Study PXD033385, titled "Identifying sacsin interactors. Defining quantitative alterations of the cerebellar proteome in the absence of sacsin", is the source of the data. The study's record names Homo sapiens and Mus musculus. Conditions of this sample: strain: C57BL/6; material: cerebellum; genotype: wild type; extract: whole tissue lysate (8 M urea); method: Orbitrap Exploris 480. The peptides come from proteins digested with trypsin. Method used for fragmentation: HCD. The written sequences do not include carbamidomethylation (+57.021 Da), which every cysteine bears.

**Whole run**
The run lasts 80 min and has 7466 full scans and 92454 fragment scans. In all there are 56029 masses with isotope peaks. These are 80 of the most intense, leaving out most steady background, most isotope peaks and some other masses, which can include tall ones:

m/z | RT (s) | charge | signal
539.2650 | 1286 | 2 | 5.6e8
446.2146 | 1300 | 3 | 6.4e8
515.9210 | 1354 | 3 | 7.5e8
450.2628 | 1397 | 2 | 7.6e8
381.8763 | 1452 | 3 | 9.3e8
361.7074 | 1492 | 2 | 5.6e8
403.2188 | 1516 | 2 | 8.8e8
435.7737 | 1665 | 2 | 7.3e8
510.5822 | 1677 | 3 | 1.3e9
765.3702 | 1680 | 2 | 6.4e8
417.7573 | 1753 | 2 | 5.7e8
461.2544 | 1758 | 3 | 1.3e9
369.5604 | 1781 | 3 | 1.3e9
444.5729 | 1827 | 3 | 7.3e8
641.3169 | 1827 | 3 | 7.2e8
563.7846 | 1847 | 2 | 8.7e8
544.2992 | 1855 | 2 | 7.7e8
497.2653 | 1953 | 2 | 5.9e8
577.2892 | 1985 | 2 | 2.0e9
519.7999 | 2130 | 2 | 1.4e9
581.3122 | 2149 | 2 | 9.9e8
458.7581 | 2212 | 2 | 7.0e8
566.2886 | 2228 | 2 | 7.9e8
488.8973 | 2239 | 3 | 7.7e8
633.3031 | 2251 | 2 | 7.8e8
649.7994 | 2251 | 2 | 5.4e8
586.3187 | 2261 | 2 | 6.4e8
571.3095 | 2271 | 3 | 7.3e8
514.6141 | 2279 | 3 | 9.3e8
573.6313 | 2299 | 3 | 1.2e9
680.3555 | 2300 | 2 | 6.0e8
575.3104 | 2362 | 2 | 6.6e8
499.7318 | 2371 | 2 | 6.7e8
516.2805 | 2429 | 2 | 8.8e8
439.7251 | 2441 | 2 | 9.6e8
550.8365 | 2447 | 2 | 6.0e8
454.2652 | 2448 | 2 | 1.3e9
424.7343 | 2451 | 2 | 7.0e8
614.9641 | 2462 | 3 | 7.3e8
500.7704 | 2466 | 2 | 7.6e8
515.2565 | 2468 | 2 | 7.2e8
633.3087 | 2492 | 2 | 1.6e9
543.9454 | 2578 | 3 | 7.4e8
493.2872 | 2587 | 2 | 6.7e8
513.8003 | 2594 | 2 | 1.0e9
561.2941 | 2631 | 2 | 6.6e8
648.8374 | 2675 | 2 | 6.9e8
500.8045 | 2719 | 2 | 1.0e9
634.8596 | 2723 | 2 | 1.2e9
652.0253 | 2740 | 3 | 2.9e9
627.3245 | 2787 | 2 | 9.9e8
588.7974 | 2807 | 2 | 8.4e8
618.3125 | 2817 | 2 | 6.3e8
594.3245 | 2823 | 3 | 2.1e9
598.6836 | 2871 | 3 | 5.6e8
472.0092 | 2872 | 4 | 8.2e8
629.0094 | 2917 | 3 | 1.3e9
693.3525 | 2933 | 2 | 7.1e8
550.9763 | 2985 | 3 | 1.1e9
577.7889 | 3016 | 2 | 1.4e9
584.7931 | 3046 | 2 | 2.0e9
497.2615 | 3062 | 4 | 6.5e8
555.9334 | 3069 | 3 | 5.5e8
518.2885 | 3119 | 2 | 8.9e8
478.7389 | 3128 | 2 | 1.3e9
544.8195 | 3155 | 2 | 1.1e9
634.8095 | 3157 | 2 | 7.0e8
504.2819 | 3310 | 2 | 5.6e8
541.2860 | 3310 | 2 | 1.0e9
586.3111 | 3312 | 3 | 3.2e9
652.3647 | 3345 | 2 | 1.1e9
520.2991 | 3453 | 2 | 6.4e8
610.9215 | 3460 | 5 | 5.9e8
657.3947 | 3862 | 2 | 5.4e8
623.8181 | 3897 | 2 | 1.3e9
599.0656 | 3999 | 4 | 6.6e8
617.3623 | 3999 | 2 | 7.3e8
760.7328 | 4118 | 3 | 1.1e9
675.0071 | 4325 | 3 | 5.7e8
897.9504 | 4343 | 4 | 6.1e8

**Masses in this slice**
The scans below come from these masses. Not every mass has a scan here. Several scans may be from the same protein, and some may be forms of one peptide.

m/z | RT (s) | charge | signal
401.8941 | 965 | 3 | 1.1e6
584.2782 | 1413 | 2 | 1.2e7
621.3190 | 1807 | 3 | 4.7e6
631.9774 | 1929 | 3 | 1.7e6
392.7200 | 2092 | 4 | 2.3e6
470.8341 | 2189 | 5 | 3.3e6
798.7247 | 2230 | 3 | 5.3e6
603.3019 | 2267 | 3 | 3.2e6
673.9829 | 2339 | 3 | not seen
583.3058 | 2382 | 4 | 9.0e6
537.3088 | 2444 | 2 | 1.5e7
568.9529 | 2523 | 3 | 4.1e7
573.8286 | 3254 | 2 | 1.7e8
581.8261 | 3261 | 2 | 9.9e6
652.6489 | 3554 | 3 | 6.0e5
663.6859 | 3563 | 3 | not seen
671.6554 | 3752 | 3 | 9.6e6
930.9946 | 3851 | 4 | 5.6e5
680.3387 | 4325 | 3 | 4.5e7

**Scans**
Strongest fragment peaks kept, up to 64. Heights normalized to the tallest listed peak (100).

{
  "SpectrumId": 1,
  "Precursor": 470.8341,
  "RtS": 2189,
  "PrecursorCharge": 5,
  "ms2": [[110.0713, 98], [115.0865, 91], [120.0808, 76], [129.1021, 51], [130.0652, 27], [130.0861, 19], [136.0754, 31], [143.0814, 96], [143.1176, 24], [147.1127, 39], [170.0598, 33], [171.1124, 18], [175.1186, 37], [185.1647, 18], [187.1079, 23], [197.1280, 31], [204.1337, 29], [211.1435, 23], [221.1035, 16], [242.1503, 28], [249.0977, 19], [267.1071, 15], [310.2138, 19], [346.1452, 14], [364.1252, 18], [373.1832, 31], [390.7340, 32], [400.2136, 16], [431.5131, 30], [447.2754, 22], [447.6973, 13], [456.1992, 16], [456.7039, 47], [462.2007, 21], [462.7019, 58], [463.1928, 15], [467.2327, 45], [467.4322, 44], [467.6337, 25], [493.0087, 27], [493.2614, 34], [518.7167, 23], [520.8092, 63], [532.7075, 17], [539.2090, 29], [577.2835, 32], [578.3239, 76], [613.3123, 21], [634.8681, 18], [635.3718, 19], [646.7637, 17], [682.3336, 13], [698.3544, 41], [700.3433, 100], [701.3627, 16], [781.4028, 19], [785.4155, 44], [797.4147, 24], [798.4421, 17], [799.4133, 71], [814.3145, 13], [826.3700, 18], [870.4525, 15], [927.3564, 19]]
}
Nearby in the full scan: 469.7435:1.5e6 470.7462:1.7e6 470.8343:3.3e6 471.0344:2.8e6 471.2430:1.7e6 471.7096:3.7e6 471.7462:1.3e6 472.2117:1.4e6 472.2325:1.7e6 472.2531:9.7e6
ID: EHDYRDEHLDFIQAHLRR
Reliability: probable
Protein: Cytoplasmic dynein 1 light intermediate chain 2 (Dync1li2, Q6PDL0)
Assigned peaks: 110.0713 imm(H), 120.0808 imm(F), 578.3239 y9++, 520.8092 y8++, 467.2327 prec-H2O^5, 467.4322 prec-NH3^5, 175.1186 y1, 390.7340 y6++, 136.0754 imm(Y), 467.6337 prec-NH3^5 iso1, 447.2754 y7++, 635.3718 y5-NH3, 927.3564 b7-H2O, 249.0977 b2-H2O, 634.8681 y10++, 364.1252 b3-H2O, 646.7637 b10-H2O++, 532.7075 b8-H2O++, 267.1071 b2

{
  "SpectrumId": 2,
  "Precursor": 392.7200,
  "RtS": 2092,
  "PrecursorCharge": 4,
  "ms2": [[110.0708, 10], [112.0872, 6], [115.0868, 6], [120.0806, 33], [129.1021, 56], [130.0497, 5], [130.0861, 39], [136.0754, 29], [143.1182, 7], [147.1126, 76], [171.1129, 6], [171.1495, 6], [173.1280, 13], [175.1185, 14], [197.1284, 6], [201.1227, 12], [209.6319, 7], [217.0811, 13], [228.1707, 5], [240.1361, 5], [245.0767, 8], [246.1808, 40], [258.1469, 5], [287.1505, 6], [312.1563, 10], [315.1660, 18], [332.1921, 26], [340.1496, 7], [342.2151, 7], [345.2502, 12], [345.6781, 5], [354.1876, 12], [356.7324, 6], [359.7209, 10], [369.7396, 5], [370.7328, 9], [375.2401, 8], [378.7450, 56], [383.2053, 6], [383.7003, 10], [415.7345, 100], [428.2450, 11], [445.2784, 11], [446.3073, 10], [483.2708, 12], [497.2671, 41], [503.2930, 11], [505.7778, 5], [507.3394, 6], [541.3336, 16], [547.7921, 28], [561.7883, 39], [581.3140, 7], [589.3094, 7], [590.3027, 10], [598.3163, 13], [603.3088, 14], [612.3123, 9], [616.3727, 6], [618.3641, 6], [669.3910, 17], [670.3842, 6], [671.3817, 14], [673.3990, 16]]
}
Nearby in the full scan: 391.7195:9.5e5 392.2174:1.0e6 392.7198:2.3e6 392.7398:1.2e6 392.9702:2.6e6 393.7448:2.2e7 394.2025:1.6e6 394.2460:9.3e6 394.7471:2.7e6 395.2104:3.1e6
ID: FRAALRDYETVVK
Reliability: secure
Protein: Serine/threonine-protein phosphatase 5 (Ppp5c, Q60676)
Assigned peaks: 415.7345 b7++, 147.1126 y1, 129.1021 y1-H2O, 497.2671 b8++, 246.1808 y2, 130.0861 y1-NH3, 561.7883 b9++, 120.0806 imm(F), 136.0754 imm(Y), 603.3088 b10-H2O++, 173.1280 y3++, 345.2502 y3, 201.1227 TV internal, 428.2450 b4-H2O, 612.3123 b10++, 112.0872 imm(R-NH3), 287.1505 b2-NH3, 228.1707 y2-H2O

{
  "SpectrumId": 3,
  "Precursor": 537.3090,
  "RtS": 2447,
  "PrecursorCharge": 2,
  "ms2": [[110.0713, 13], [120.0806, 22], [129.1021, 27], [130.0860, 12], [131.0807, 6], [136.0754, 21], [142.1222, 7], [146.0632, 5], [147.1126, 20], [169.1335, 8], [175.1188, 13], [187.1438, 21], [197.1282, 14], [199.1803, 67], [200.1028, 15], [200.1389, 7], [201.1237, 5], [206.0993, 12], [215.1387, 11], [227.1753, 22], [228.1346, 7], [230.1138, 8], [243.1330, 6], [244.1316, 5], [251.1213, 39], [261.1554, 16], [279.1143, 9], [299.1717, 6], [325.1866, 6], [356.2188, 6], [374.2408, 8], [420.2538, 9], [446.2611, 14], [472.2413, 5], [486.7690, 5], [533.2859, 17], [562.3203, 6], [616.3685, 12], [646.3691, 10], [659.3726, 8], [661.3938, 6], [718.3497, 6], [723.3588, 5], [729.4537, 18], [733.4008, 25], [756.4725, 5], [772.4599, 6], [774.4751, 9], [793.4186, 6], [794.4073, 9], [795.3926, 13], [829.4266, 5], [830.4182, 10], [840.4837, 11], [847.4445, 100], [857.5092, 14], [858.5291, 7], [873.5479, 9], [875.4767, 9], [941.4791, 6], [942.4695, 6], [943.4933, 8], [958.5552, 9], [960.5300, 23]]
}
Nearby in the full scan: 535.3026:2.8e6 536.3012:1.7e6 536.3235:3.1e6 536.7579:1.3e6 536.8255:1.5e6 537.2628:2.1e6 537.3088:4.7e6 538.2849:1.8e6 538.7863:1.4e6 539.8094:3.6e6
ID: ILNSIQVMR
Reliability: secure
Protein: Ephrin type-B receptor 2 (Ephb2, P54763)
Assigned peaks: 847.4445 y7, 199.1803 a2, 733.4008 y6, 960.5300 y8, 227.1753 b2, 533.2859 y4, 175.1188 y1, 646.3691 y5, 830.4182 y7-NH3, 943.4933 y8-NH3, 829.4266 y7-H2O

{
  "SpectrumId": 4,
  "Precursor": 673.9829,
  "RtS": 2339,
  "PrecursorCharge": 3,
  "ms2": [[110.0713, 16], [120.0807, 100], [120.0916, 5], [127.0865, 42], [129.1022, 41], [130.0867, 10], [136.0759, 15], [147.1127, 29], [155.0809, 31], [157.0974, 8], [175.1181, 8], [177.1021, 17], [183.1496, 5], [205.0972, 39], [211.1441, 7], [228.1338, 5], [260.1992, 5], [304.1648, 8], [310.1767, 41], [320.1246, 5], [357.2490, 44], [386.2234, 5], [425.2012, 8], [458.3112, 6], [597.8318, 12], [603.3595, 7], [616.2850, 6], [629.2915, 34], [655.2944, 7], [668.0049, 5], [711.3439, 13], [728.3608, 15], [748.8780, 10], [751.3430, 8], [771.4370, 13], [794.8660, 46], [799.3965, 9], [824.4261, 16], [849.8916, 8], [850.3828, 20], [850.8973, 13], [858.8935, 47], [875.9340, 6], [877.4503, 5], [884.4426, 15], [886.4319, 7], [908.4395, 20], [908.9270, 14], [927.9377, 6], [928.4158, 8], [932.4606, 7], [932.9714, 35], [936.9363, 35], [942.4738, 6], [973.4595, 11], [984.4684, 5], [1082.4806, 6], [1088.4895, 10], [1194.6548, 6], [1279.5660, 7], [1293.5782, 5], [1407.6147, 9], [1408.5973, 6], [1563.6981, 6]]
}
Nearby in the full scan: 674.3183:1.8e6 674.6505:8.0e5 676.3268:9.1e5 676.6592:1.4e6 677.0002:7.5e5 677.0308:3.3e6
ID: FGVQSERQDSSAVGFDYK
Reliability: secure
Protein: Src substrate cortactin (Cttn, Q60598)
Assigned peaks: 120.0807 imm(F), 858.8935 y15++, 794.8660 y14++, 310.1767 y2, 129.1022 y1-H2O, 205.0972 b2, 936.9363 y17++, 629.2915 y5, 147.1127 y1, 850.3828 y15-NH3++, 177.1021 a2, 136.0759 imm(Y), 728.3608 y6, 973.4595 y9, 130.0867 y1-NH3, 1088.4895 y10, 799.3965 y7, 157.0974 GV internal, 751.3430 y13++, 425.2012 y3, 304.1648 b3, 928.4158 b17-H2O++, 849.8916 y15-H2O++, 932.4606 b8, 886.4319 y8, 927.9377 y17-H2O++, 228.1338 VQ internal, 320.1246 GFD internal

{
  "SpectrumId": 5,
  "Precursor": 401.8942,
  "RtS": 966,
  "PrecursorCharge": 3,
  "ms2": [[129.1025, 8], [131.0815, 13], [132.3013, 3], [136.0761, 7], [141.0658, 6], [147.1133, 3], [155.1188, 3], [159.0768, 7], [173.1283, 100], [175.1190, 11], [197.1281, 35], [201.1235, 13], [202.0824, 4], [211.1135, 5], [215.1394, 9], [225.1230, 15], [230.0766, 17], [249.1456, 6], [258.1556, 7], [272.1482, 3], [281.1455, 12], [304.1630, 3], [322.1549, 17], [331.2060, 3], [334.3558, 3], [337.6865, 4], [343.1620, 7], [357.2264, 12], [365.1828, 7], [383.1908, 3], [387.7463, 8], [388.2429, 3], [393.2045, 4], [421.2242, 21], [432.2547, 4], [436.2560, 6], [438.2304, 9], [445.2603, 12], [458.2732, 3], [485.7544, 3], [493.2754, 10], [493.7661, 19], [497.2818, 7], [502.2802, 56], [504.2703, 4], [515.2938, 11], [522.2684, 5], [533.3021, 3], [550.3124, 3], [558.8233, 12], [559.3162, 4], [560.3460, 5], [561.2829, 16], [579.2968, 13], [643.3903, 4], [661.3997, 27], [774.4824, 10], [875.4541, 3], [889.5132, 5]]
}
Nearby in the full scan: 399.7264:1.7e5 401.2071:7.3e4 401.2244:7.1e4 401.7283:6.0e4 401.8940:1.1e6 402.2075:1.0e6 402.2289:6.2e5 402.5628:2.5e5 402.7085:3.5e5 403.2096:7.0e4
ID: SLNDITKREK
Reliability: secure
Protein: ATP synthase peripheral stalk subunit OSCP, mitochondrial (Atp5po, Q9DB20)
Assigned peaks: 173.1283 a2, 502.2802 y8++, 197.1281 IT-H2O internal, 661.3997 y5, 493.7661 y8-NH3++, 230.0766 ND internal, 201.1235 b2, 558.8233 y9++, 445.2603 y7++, 515.2938 TKRE internal, 493.2754 y8-H2O++, 774.4824 y6, 215.1394 IT internal, 387.7463 y6++, 129.1025 y1-H2O, 343.1620 LND internal, 436.2560 y7-H2O++, 889.5132 y7, 560.3460 y4, 202.0824 ND-CO internal, 432.2547 y3, 643.3903 y5-H2O, 550.3124 y9-NH3++, 147.1133 y1, 331.2060 y5++

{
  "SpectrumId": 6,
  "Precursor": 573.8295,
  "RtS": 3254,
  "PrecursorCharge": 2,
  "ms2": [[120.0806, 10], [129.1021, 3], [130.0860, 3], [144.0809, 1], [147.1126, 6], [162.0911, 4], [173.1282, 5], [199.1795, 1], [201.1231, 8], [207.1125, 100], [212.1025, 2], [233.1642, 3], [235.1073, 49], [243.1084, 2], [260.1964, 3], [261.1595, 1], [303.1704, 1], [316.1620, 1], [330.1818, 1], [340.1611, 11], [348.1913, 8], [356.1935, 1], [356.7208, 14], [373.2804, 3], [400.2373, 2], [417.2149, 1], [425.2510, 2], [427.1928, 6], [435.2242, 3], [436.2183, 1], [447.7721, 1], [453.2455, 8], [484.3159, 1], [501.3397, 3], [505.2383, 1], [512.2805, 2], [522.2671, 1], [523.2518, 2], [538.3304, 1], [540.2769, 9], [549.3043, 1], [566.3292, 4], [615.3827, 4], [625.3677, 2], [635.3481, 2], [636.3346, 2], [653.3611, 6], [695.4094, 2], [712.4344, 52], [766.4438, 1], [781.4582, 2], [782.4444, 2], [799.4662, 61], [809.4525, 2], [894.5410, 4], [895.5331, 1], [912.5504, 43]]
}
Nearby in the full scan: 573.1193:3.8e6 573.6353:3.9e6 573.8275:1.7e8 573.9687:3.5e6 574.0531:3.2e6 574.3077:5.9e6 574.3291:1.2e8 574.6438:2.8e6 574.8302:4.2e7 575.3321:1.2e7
ID: SFLSPNQILK
Reliability: secure
Protein: ATP synthase peripheral stalk subunit OSCP, mitochondrial (Atp5po, Q9DB20)
Assigned peaks: 207.1125 a2, 799.4662 y7, 712.4344 y6, 235.1073 b2, 912.5504 y8, 356.7208 y6++, 340.1611 PNQ internal, 120.0806 imm(F), 201.1231 LS internal, 453.2455 PNQI internal, 348.1913 b3, 147.1126 y1, 427.1928 SPNQ internal, 173.1282 LS-CO internal, 615.3827 y5, 566.3292 PNQIL internal, 894.5410 y8-H2O, 260.1964 y2, 130.0860 y1-NH3, 373.2804 y3, 435.2242 b4, 129.1021 y1-H2O, 233.1642 FL-CO internal, 501.3397 y4, 400.2373 y7++, 781.4582 y7-H2O, 212.1025 PN internal, 782.4444 y7-NH3, 695.4094 y6-NH3, 243.1084 NQ internal, 330.1818 b3-H2O, 356.1935 NQI internal, 261.1595 FL internal, 417.2149 b4-H2O, 484.3159 y4-NH3, 447.7721 y8-H2O++

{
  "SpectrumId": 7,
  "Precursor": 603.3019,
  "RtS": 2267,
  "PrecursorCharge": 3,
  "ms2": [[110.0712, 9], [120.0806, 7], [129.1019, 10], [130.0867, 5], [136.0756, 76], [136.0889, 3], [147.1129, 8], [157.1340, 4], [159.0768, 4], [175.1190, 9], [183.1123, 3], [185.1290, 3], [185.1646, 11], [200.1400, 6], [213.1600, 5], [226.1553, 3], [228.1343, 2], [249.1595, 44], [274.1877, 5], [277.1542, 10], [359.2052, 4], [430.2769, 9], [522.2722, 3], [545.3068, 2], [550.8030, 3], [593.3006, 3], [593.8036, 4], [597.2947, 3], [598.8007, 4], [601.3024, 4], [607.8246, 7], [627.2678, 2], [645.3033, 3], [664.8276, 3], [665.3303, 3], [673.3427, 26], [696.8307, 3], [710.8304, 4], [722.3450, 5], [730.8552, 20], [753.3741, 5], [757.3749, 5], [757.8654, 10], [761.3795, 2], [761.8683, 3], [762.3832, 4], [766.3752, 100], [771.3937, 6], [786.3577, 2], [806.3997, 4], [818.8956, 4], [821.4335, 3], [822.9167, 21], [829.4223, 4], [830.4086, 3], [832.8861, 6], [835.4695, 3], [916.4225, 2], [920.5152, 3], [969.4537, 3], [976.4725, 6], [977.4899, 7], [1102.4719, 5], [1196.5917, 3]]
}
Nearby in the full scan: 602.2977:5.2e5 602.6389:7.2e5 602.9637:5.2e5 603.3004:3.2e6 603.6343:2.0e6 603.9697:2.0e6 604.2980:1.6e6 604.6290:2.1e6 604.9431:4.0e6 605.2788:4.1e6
ID: YLADMNYVHRDLAAR
Reliability: secure
Protein: Ephrin type-B receptor 2 (Ephb2, P54763)
Assigned peaks: 766.3752 y13++, 136.0756 imm(Y), 249.1595 a2, 673.3427 y11++, 822.9167 y14++, 730.8552 y12++, 277.1542 b2, 757.8654 y13-NH3++, 430.2769 y4, 110.0712 imm(H), 175.1190 y1, 607.8246 y10++, 722.3450 y12-NH3++, 757.3749 y13-H2O++, 157.1340 LA-CO internal, 597.2947 prec-H2O+++, 821.4335 y7-NH3, 185.1290 LA internal, 550.8030 y9++, 665.3303 y11-NH3++ iso1, 664.8276 y11-NH3++, 545.3068 y5

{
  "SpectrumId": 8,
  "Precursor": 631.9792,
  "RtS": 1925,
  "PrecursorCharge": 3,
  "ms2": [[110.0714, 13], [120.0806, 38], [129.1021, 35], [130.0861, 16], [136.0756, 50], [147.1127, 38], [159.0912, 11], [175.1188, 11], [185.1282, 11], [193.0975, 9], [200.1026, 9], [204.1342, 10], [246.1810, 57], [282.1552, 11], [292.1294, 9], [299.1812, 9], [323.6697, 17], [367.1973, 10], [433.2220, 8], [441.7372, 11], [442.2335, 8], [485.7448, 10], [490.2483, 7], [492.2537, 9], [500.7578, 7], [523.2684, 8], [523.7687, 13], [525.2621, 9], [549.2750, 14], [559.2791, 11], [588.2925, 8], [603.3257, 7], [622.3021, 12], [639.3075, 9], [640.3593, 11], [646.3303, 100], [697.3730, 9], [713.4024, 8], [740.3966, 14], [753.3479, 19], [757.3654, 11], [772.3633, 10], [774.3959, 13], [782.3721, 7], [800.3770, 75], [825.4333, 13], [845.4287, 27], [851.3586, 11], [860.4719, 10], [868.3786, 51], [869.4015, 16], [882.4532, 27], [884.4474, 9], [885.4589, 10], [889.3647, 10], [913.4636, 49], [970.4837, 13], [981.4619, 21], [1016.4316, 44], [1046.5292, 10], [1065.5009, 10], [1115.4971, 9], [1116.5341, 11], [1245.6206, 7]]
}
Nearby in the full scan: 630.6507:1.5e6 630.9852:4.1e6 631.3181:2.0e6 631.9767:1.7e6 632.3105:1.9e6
ID: KPEVSGSDILDNNGTYGK
Reliability: secure
Protein: Protein kinase C delta type (Prkcd, P28867)
Assigned peaks: 800.3770 b8, 868.3786 y8, 136.0756 imm(Y), 913.4636 b9, 147.1127 y1, 129.1021 y1-H2O, 981.4619 y9, 753.3479 y7, 130.0861 y1-NH3, 851.3586 y8-NH3, 204.1342 y2, 367.1973 y3, 525.2621 y5, 639.3075 y6, 782.3721 b8-H2O

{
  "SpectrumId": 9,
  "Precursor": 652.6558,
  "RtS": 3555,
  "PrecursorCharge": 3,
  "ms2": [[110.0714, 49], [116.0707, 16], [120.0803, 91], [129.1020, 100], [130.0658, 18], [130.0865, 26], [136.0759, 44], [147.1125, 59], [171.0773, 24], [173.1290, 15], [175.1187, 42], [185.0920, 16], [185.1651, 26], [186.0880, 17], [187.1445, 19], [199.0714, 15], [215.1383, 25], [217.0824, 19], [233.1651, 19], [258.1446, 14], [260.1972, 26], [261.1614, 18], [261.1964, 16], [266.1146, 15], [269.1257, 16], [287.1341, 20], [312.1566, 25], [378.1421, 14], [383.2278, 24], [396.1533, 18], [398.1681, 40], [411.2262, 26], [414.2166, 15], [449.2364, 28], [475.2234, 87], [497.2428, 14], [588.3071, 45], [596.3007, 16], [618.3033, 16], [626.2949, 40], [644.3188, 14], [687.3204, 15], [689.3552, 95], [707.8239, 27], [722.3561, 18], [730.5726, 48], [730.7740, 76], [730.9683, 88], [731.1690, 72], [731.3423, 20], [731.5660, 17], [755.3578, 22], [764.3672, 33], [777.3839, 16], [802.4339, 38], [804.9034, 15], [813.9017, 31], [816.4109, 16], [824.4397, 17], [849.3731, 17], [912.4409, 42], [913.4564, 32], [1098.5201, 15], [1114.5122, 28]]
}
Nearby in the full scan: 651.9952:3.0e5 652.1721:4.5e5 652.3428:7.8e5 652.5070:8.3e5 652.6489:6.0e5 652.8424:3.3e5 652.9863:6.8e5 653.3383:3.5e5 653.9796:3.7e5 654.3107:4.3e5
ID: ESLVLYHW(+15.99)TQSFSSQK
Reliability: uncertain
Also possible: ESLVLYH(+15.99)WTQSFSSQK (outside chance)
The doubt is over which residue is modified.
Protein: Ganglioside-induced differentiation-associated protein 1-like 1 (Gdap1l1, Q8VE33), if the peptide is right
Assigned peaks (top candidate): 129.1020 y1-H2O, 120.0803 imm(F), 147.1125 y1, 110.0714 imm(H), 136.0759 imm(Y), 912.4409 y8, 626.2949 y10++, 764.3672 y12++, 813.9017 y13++, 449.2364 y4, 1114.5122 y9, 707.8239 y11++, 411.2262 b4-H2O, 130.0865 y1-NH3, 312.1566 b3-H2O, 755.3578 y12-H2O++, 217.0824 b2, 824.4397 b7-H2O, 596.3007 y5, 199.0714 b2-H2O, 414.2166 LYH internal, 804.9034 y13-H2O++, 258.1446 y2-NH3

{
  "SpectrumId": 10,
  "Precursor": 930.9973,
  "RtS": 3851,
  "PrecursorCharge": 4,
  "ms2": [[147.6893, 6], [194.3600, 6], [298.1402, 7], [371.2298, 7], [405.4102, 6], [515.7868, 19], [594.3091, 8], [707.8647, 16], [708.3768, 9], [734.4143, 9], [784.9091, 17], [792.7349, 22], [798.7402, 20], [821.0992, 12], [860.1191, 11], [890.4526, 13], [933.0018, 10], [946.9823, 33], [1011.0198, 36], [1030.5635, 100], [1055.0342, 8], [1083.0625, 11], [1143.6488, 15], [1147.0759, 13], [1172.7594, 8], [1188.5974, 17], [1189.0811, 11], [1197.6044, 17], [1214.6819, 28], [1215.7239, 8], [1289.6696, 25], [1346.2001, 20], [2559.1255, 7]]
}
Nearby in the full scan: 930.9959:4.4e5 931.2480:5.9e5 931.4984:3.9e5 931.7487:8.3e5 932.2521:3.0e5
ID: IRQTVNRGGGGFGGGPGPGGLQSGQTIALPAQGLIEFR
Reliability: probable
Protein: Transcriptional regulator protein Pur-beta (Purb, O35295)
Assigned peaks: 1030.5635 y9, 1011.0198 b22++, 946.9823 b21++, 1214.6819 y11, 1289.6696 b28++, 798.7402 b26+++, 1346.2001 b29++, 515.7868 y9++, 784.9091 b17++, 1188.5974 b26-H2O++, 1197.6044 b26++, 707.8647 b15++, 1143.6488 y10, 1147.0759 b25++, 890.4526 b20++, 1189.0811 b26-NH3++, 1083.0625 b24++, 860.1191 b28+++, 734.4143 y6

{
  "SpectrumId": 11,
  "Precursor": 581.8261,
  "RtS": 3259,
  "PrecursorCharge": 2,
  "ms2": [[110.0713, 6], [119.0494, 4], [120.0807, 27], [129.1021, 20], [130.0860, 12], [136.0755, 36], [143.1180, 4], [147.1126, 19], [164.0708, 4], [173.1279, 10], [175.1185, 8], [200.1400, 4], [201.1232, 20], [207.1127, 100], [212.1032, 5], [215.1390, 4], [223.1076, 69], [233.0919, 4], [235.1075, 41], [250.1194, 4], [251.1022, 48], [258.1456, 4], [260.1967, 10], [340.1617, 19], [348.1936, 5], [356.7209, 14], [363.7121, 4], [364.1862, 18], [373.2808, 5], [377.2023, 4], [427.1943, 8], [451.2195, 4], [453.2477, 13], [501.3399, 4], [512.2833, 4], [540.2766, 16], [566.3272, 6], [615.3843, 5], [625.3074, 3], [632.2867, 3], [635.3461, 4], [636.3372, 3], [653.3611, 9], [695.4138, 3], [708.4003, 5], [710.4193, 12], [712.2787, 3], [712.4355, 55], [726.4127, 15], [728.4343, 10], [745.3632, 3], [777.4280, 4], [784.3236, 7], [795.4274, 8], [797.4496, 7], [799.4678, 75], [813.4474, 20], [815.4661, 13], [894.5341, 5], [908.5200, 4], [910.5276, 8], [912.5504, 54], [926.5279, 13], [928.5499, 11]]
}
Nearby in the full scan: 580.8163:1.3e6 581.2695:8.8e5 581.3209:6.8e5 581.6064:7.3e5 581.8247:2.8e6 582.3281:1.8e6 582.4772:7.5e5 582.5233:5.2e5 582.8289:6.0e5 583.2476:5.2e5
ID: no peptide assigned

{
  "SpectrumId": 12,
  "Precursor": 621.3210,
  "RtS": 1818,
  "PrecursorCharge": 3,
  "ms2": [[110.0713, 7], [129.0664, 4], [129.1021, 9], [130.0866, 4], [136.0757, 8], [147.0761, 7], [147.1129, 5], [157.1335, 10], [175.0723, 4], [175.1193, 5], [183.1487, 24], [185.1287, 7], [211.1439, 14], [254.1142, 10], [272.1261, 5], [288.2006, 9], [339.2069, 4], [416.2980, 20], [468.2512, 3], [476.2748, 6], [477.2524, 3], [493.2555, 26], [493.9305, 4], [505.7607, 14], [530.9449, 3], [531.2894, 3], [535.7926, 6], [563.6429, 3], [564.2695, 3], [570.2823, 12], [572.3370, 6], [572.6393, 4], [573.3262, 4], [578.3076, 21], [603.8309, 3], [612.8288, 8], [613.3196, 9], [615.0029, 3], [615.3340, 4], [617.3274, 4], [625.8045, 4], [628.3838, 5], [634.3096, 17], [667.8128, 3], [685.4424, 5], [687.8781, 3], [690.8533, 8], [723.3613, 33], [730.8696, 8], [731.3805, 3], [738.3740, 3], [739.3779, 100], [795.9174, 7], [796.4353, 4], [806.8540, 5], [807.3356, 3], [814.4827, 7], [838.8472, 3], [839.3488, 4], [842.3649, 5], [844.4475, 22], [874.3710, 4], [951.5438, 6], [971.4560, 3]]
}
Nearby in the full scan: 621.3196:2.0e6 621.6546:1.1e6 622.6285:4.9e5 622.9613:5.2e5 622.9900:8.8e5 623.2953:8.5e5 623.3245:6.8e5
ID: SSPLPLQEGPGPEGGRGAR
Reliability: secure
Protein: Coronin-7 (Coro7, Q9D2V7)
Assigned peaks: 739.3779 y15++, 183.1487 PL-CO internal, 844.4475 y17++, 634.3096 y13++, 505.7607 y11++, 211.1439 PL internal, 570.2823 y12++, 254.1142 b3-H2O, 730.8696 y15-NH3++, 690.8533 y14++, 795.9174 y16++, 147.0761 a2, 272.1261 b3, 175.1193 y1, 175.0723 b2, 573.3262 y6, 129.0664 GA internal, 625.8045 y13-NH3++, 477.2524 y10++, 468.2512 y10-H2O++

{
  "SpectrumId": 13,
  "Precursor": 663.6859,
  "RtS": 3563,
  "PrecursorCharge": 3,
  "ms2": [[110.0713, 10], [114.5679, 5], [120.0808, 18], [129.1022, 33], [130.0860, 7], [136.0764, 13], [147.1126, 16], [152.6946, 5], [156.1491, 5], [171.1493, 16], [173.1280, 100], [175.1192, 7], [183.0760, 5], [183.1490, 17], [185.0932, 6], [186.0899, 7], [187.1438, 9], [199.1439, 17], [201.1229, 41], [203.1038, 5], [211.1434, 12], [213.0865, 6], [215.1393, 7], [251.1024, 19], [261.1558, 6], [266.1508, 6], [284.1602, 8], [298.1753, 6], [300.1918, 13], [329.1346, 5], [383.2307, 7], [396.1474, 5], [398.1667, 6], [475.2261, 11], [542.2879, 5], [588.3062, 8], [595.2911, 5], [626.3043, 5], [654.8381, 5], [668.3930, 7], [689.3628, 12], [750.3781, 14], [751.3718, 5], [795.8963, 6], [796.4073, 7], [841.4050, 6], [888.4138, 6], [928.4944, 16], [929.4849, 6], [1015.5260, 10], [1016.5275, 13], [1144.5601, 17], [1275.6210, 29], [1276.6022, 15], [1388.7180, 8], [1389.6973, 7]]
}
ID: TVVVTTIMESPYVMYKK
Reliability: secure
Protein: Glutamate receptor 4 (Gria4, Q9Z2W8)
Assigned peaks: 173.1280 a2, 201.1229 b2, 129.1022 y1-H2O, 1275.6210 y10, 199.1439 VV internal, 1144.5601 y9, 928.4944 y7, 147.1126 y1, 171.1493 VV-CO internal, 136.0764 imm(Y), 300.1918 b3, 1015.5260 y8, 187.1438 TI-CO internal, 130.0860 y1-NH3, 215.1393 TI internal, 795.8963 y13++, 185.0932 SP internal, 203.1038 TT internal

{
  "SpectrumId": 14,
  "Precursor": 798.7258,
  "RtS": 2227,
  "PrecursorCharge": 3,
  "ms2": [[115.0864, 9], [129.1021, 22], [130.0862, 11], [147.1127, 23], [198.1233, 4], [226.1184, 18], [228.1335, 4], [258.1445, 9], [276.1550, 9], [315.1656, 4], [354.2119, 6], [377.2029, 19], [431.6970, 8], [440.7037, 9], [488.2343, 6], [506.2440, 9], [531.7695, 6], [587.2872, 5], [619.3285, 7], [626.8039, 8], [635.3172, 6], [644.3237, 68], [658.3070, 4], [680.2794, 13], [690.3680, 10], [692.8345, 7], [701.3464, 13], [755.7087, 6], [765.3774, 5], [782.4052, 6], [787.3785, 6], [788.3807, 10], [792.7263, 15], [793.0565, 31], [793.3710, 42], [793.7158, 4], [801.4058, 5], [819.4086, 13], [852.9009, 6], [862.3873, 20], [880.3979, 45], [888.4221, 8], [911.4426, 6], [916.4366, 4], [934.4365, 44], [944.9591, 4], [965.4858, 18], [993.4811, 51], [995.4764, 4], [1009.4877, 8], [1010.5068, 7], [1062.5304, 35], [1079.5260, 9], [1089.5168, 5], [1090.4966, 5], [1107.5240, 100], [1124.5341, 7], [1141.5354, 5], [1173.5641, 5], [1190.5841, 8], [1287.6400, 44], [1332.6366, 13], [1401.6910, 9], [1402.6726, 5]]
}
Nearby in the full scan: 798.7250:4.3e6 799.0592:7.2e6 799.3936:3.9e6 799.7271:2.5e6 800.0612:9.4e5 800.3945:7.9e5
ID: ERACYLSINPQKDEALETEK
Reliability: secure
Protein: Beta-centractin (Actr1b, Q8R5C5)
Assigned peaks: 1107.5240 b9, 644.3237 y11++, 993.4811 b8, 880.3979 b7, 934.4365 y8, 1287.6400 y11, 793.3710 b6, 1062.5304 y9, 793.0565 prec-NH3+++, 147.1127 y1, 129.1021 y1-H2O, 862.3873 b7-H2O, 377.2029 y3, 226.1184 PQ internal, 965.4858 a8, 792.7263 prec-H2O+++, 819.4086 y7, 701.3464 y12++, 680.2794 b5, 1332.6366 b11, 130.0862 y1-NH3, 690.3680 y6, 788.3807 b13++, 276.1550 y2, 1079.5260 a9, 1401.6910 y12, 258.1445 y2-H2O, 506.2440 y4, 440.7037 b7++, 1009.4877 b17++, 1190.5841 y10, 888.4221 b15++, 431.6970 b7-H2O++, 619.3285 y5, 1124.5341 b19++, 692.8345 y12-NH3++, 852.9009 b14++, 531.7695 y9++, 755.7087 y19+++, 354.2119 PQK internal, 488.2343 y4-H2O, 635.3172 y11-H2O++, 587.2872 y10-NH3++, 801.4058 y14++, 1089.5168 b9-H2O, 1090.4966 b9-NH3, 1173.5641 y10-NH3, 315.1656 SIN internal, 198.1233 PQ-CO internal, 658.3070 b11-NH3++, 944.9591 b16++, 228.1335 IN internal

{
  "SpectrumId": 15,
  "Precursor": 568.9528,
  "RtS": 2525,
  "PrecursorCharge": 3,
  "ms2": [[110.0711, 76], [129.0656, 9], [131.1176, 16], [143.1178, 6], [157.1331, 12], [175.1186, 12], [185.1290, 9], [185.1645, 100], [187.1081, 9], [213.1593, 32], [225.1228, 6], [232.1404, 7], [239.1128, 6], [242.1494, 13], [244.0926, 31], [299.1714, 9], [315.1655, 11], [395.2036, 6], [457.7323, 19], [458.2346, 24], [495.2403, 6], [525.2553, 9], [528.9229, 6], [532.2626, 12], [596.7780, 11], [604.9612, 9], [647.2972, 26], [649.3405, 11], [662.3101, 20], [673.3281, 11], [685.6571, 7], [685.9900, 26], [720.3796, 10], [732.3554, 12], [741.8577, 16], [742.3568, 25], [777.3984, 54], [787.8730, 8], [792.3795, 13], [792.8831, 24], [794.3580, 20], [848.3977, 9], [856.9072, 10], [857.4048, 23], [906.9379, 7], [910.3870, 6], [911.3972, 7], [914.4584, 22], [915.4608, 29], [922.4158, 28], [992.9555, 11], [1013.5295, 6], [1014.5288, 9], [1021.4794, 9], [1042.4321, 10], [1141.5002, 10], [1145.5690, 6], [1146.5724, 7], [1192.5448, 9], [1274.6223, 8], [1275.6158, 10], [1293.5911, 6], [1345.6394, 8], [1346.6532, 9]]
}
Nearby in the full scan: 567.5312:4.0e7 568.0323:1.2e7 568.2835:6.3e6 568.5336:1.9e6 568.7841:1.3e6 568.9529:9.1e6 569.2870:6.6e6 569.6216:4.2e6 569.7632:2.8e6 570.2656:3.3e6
ID: IQGLTGNVQFDHYGR
Reliability: secure
Protein: Glutamate receptor 4 (Gria4, Q9Z2W8)
Assigned peaks: 110.0711 imm(H), 922.4158 y7, 794.3580 y6, 242.1494 b2, 732.3554 y13++, 532.2626 y4, 175.1186 y1, 596.7780 y10++, 1021.4794 y8, 299.1714 b3, 1192.5448 y10, 787.8730 y14-NH3++, 232.1404 y2, 225.1228 b2-NH3, 1293.5911 y11, 395.2036 y3

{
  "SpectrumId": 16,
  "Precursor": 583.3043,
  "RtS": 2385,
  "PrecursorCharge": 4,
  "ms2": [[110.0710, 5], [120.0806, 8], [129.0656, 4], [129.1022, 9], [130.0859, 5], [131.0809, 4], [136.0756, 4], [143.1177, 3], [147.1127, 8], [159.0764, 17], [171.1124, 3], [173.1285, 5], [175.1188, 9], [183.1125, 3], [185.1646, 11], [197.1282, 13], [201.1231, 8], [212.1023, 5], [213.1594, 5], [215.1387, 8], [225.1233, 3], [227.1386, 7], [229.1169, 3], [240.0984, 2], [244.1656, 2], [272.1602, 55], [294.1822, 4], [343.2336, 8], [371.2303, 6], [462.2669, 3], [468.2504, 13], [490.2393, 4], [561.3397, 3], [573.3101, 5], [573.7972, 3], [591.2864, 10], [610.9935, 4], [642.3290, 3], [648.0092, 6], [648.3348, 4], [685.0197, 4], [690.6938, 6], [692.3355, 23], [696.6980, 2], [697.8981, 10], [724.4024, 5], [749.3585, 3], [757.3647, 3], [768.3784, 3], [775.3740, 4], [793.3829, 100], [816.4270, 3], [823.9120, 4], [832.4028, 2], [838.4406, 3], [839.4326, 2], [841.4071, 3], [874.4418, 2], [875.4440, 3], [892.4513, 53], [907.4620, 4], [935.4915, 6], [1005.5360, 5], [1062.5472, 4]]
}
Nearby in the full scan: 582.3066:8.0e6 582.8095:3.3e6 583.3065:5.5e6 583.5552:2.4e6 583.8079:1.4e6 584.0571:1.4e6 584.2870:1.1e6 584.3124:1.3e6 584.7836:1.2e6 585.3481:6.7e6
ID: ELEQNANHPHRIEIQNIFK
Reliability: probable
Protein: BAG family molecular chaperone regulator 5 (Bag5, Q8CI32)
Assigned peaks: 697.8981 y11++, 129.1022 y1-H2O, 120.0806 imm(F), 215.1387 a2, 147.1127 y1, 110.0710 imm(H), 130.0859 y1-NH3, 610.9935 y15+++, 294.1822 y2, 907.4620 y15-NH3++, 225.1233 b2-H2O, 841.4071 b14++, 832.4028 b14-H2O++, 696.6980 y17+++

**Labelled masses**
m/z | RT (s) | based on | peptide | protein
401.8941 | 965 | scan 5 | SLNDITKREK | Atp5po
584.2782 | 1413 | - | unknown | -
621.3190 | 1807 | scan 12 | SSPLPLQEGPGPEGGRGAR | Coro7
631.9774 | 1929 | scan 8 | KPEVSGSDILDNNGTYGK | Prkcd
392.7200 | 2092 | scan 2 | FRAALRDYETVVK | Ppp5c
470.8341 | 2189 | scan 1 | EHDYRDEHLDFIQAHLRR | Dync1li2
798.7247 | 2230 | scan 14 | ERACYLSINPQKDEALETEK | Actr1b
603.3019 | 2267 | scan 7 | YLADMNYVHRDLAAR | Ephb2
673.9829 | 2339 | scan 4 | FGVQSERQDSSAVGFDYK | Cttn
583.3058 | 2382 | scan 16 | ELEQNANHPHRIEIQNIFK | Bag5
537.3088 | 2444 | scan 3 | ILNSIQVMR | Ephb2
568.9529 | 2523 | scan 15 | IQGLTGNVQFDHYGR | Gria4
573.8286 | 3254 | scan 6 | SFLSPNQILK | Atp5po
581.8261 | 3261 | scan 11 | unknown | -
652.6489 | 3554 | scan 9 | ESLVLYHW(+15.99)TQSFSSQK (uncertain) | Gdap1l1, if the peptide is right
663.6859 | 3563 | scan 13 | TVVVTTIMESPYVMYKK | Gria4
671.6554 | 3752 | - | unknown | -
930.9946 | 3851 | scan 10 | IRQTVNRGGGGFGGGPGPGGLQSGQTIALPAQGLIEFR | Purb
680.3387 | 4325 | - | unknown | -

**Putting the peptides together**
- Scans 3 and 7: 2 peptides of Ephrin type-B receptor 2 (Ephb2, P54763). These scans cover residues 736-750 and 967-975 of its 986 residues.
- Scans 5 and 6: 2 peptides of ATP synthase peripheral stalk subunit OSCP, mitochondrial (Atp5po, Q9DB20). These scans cover residues 91-100 and 163-172 of its 213 residues.
- Scans 13 and 15: 2 peptides of Glutamate receptor 4 (Gria4, Q9Z2W8). These scans cover residues 354-368 and 416-432 of its 902 residues.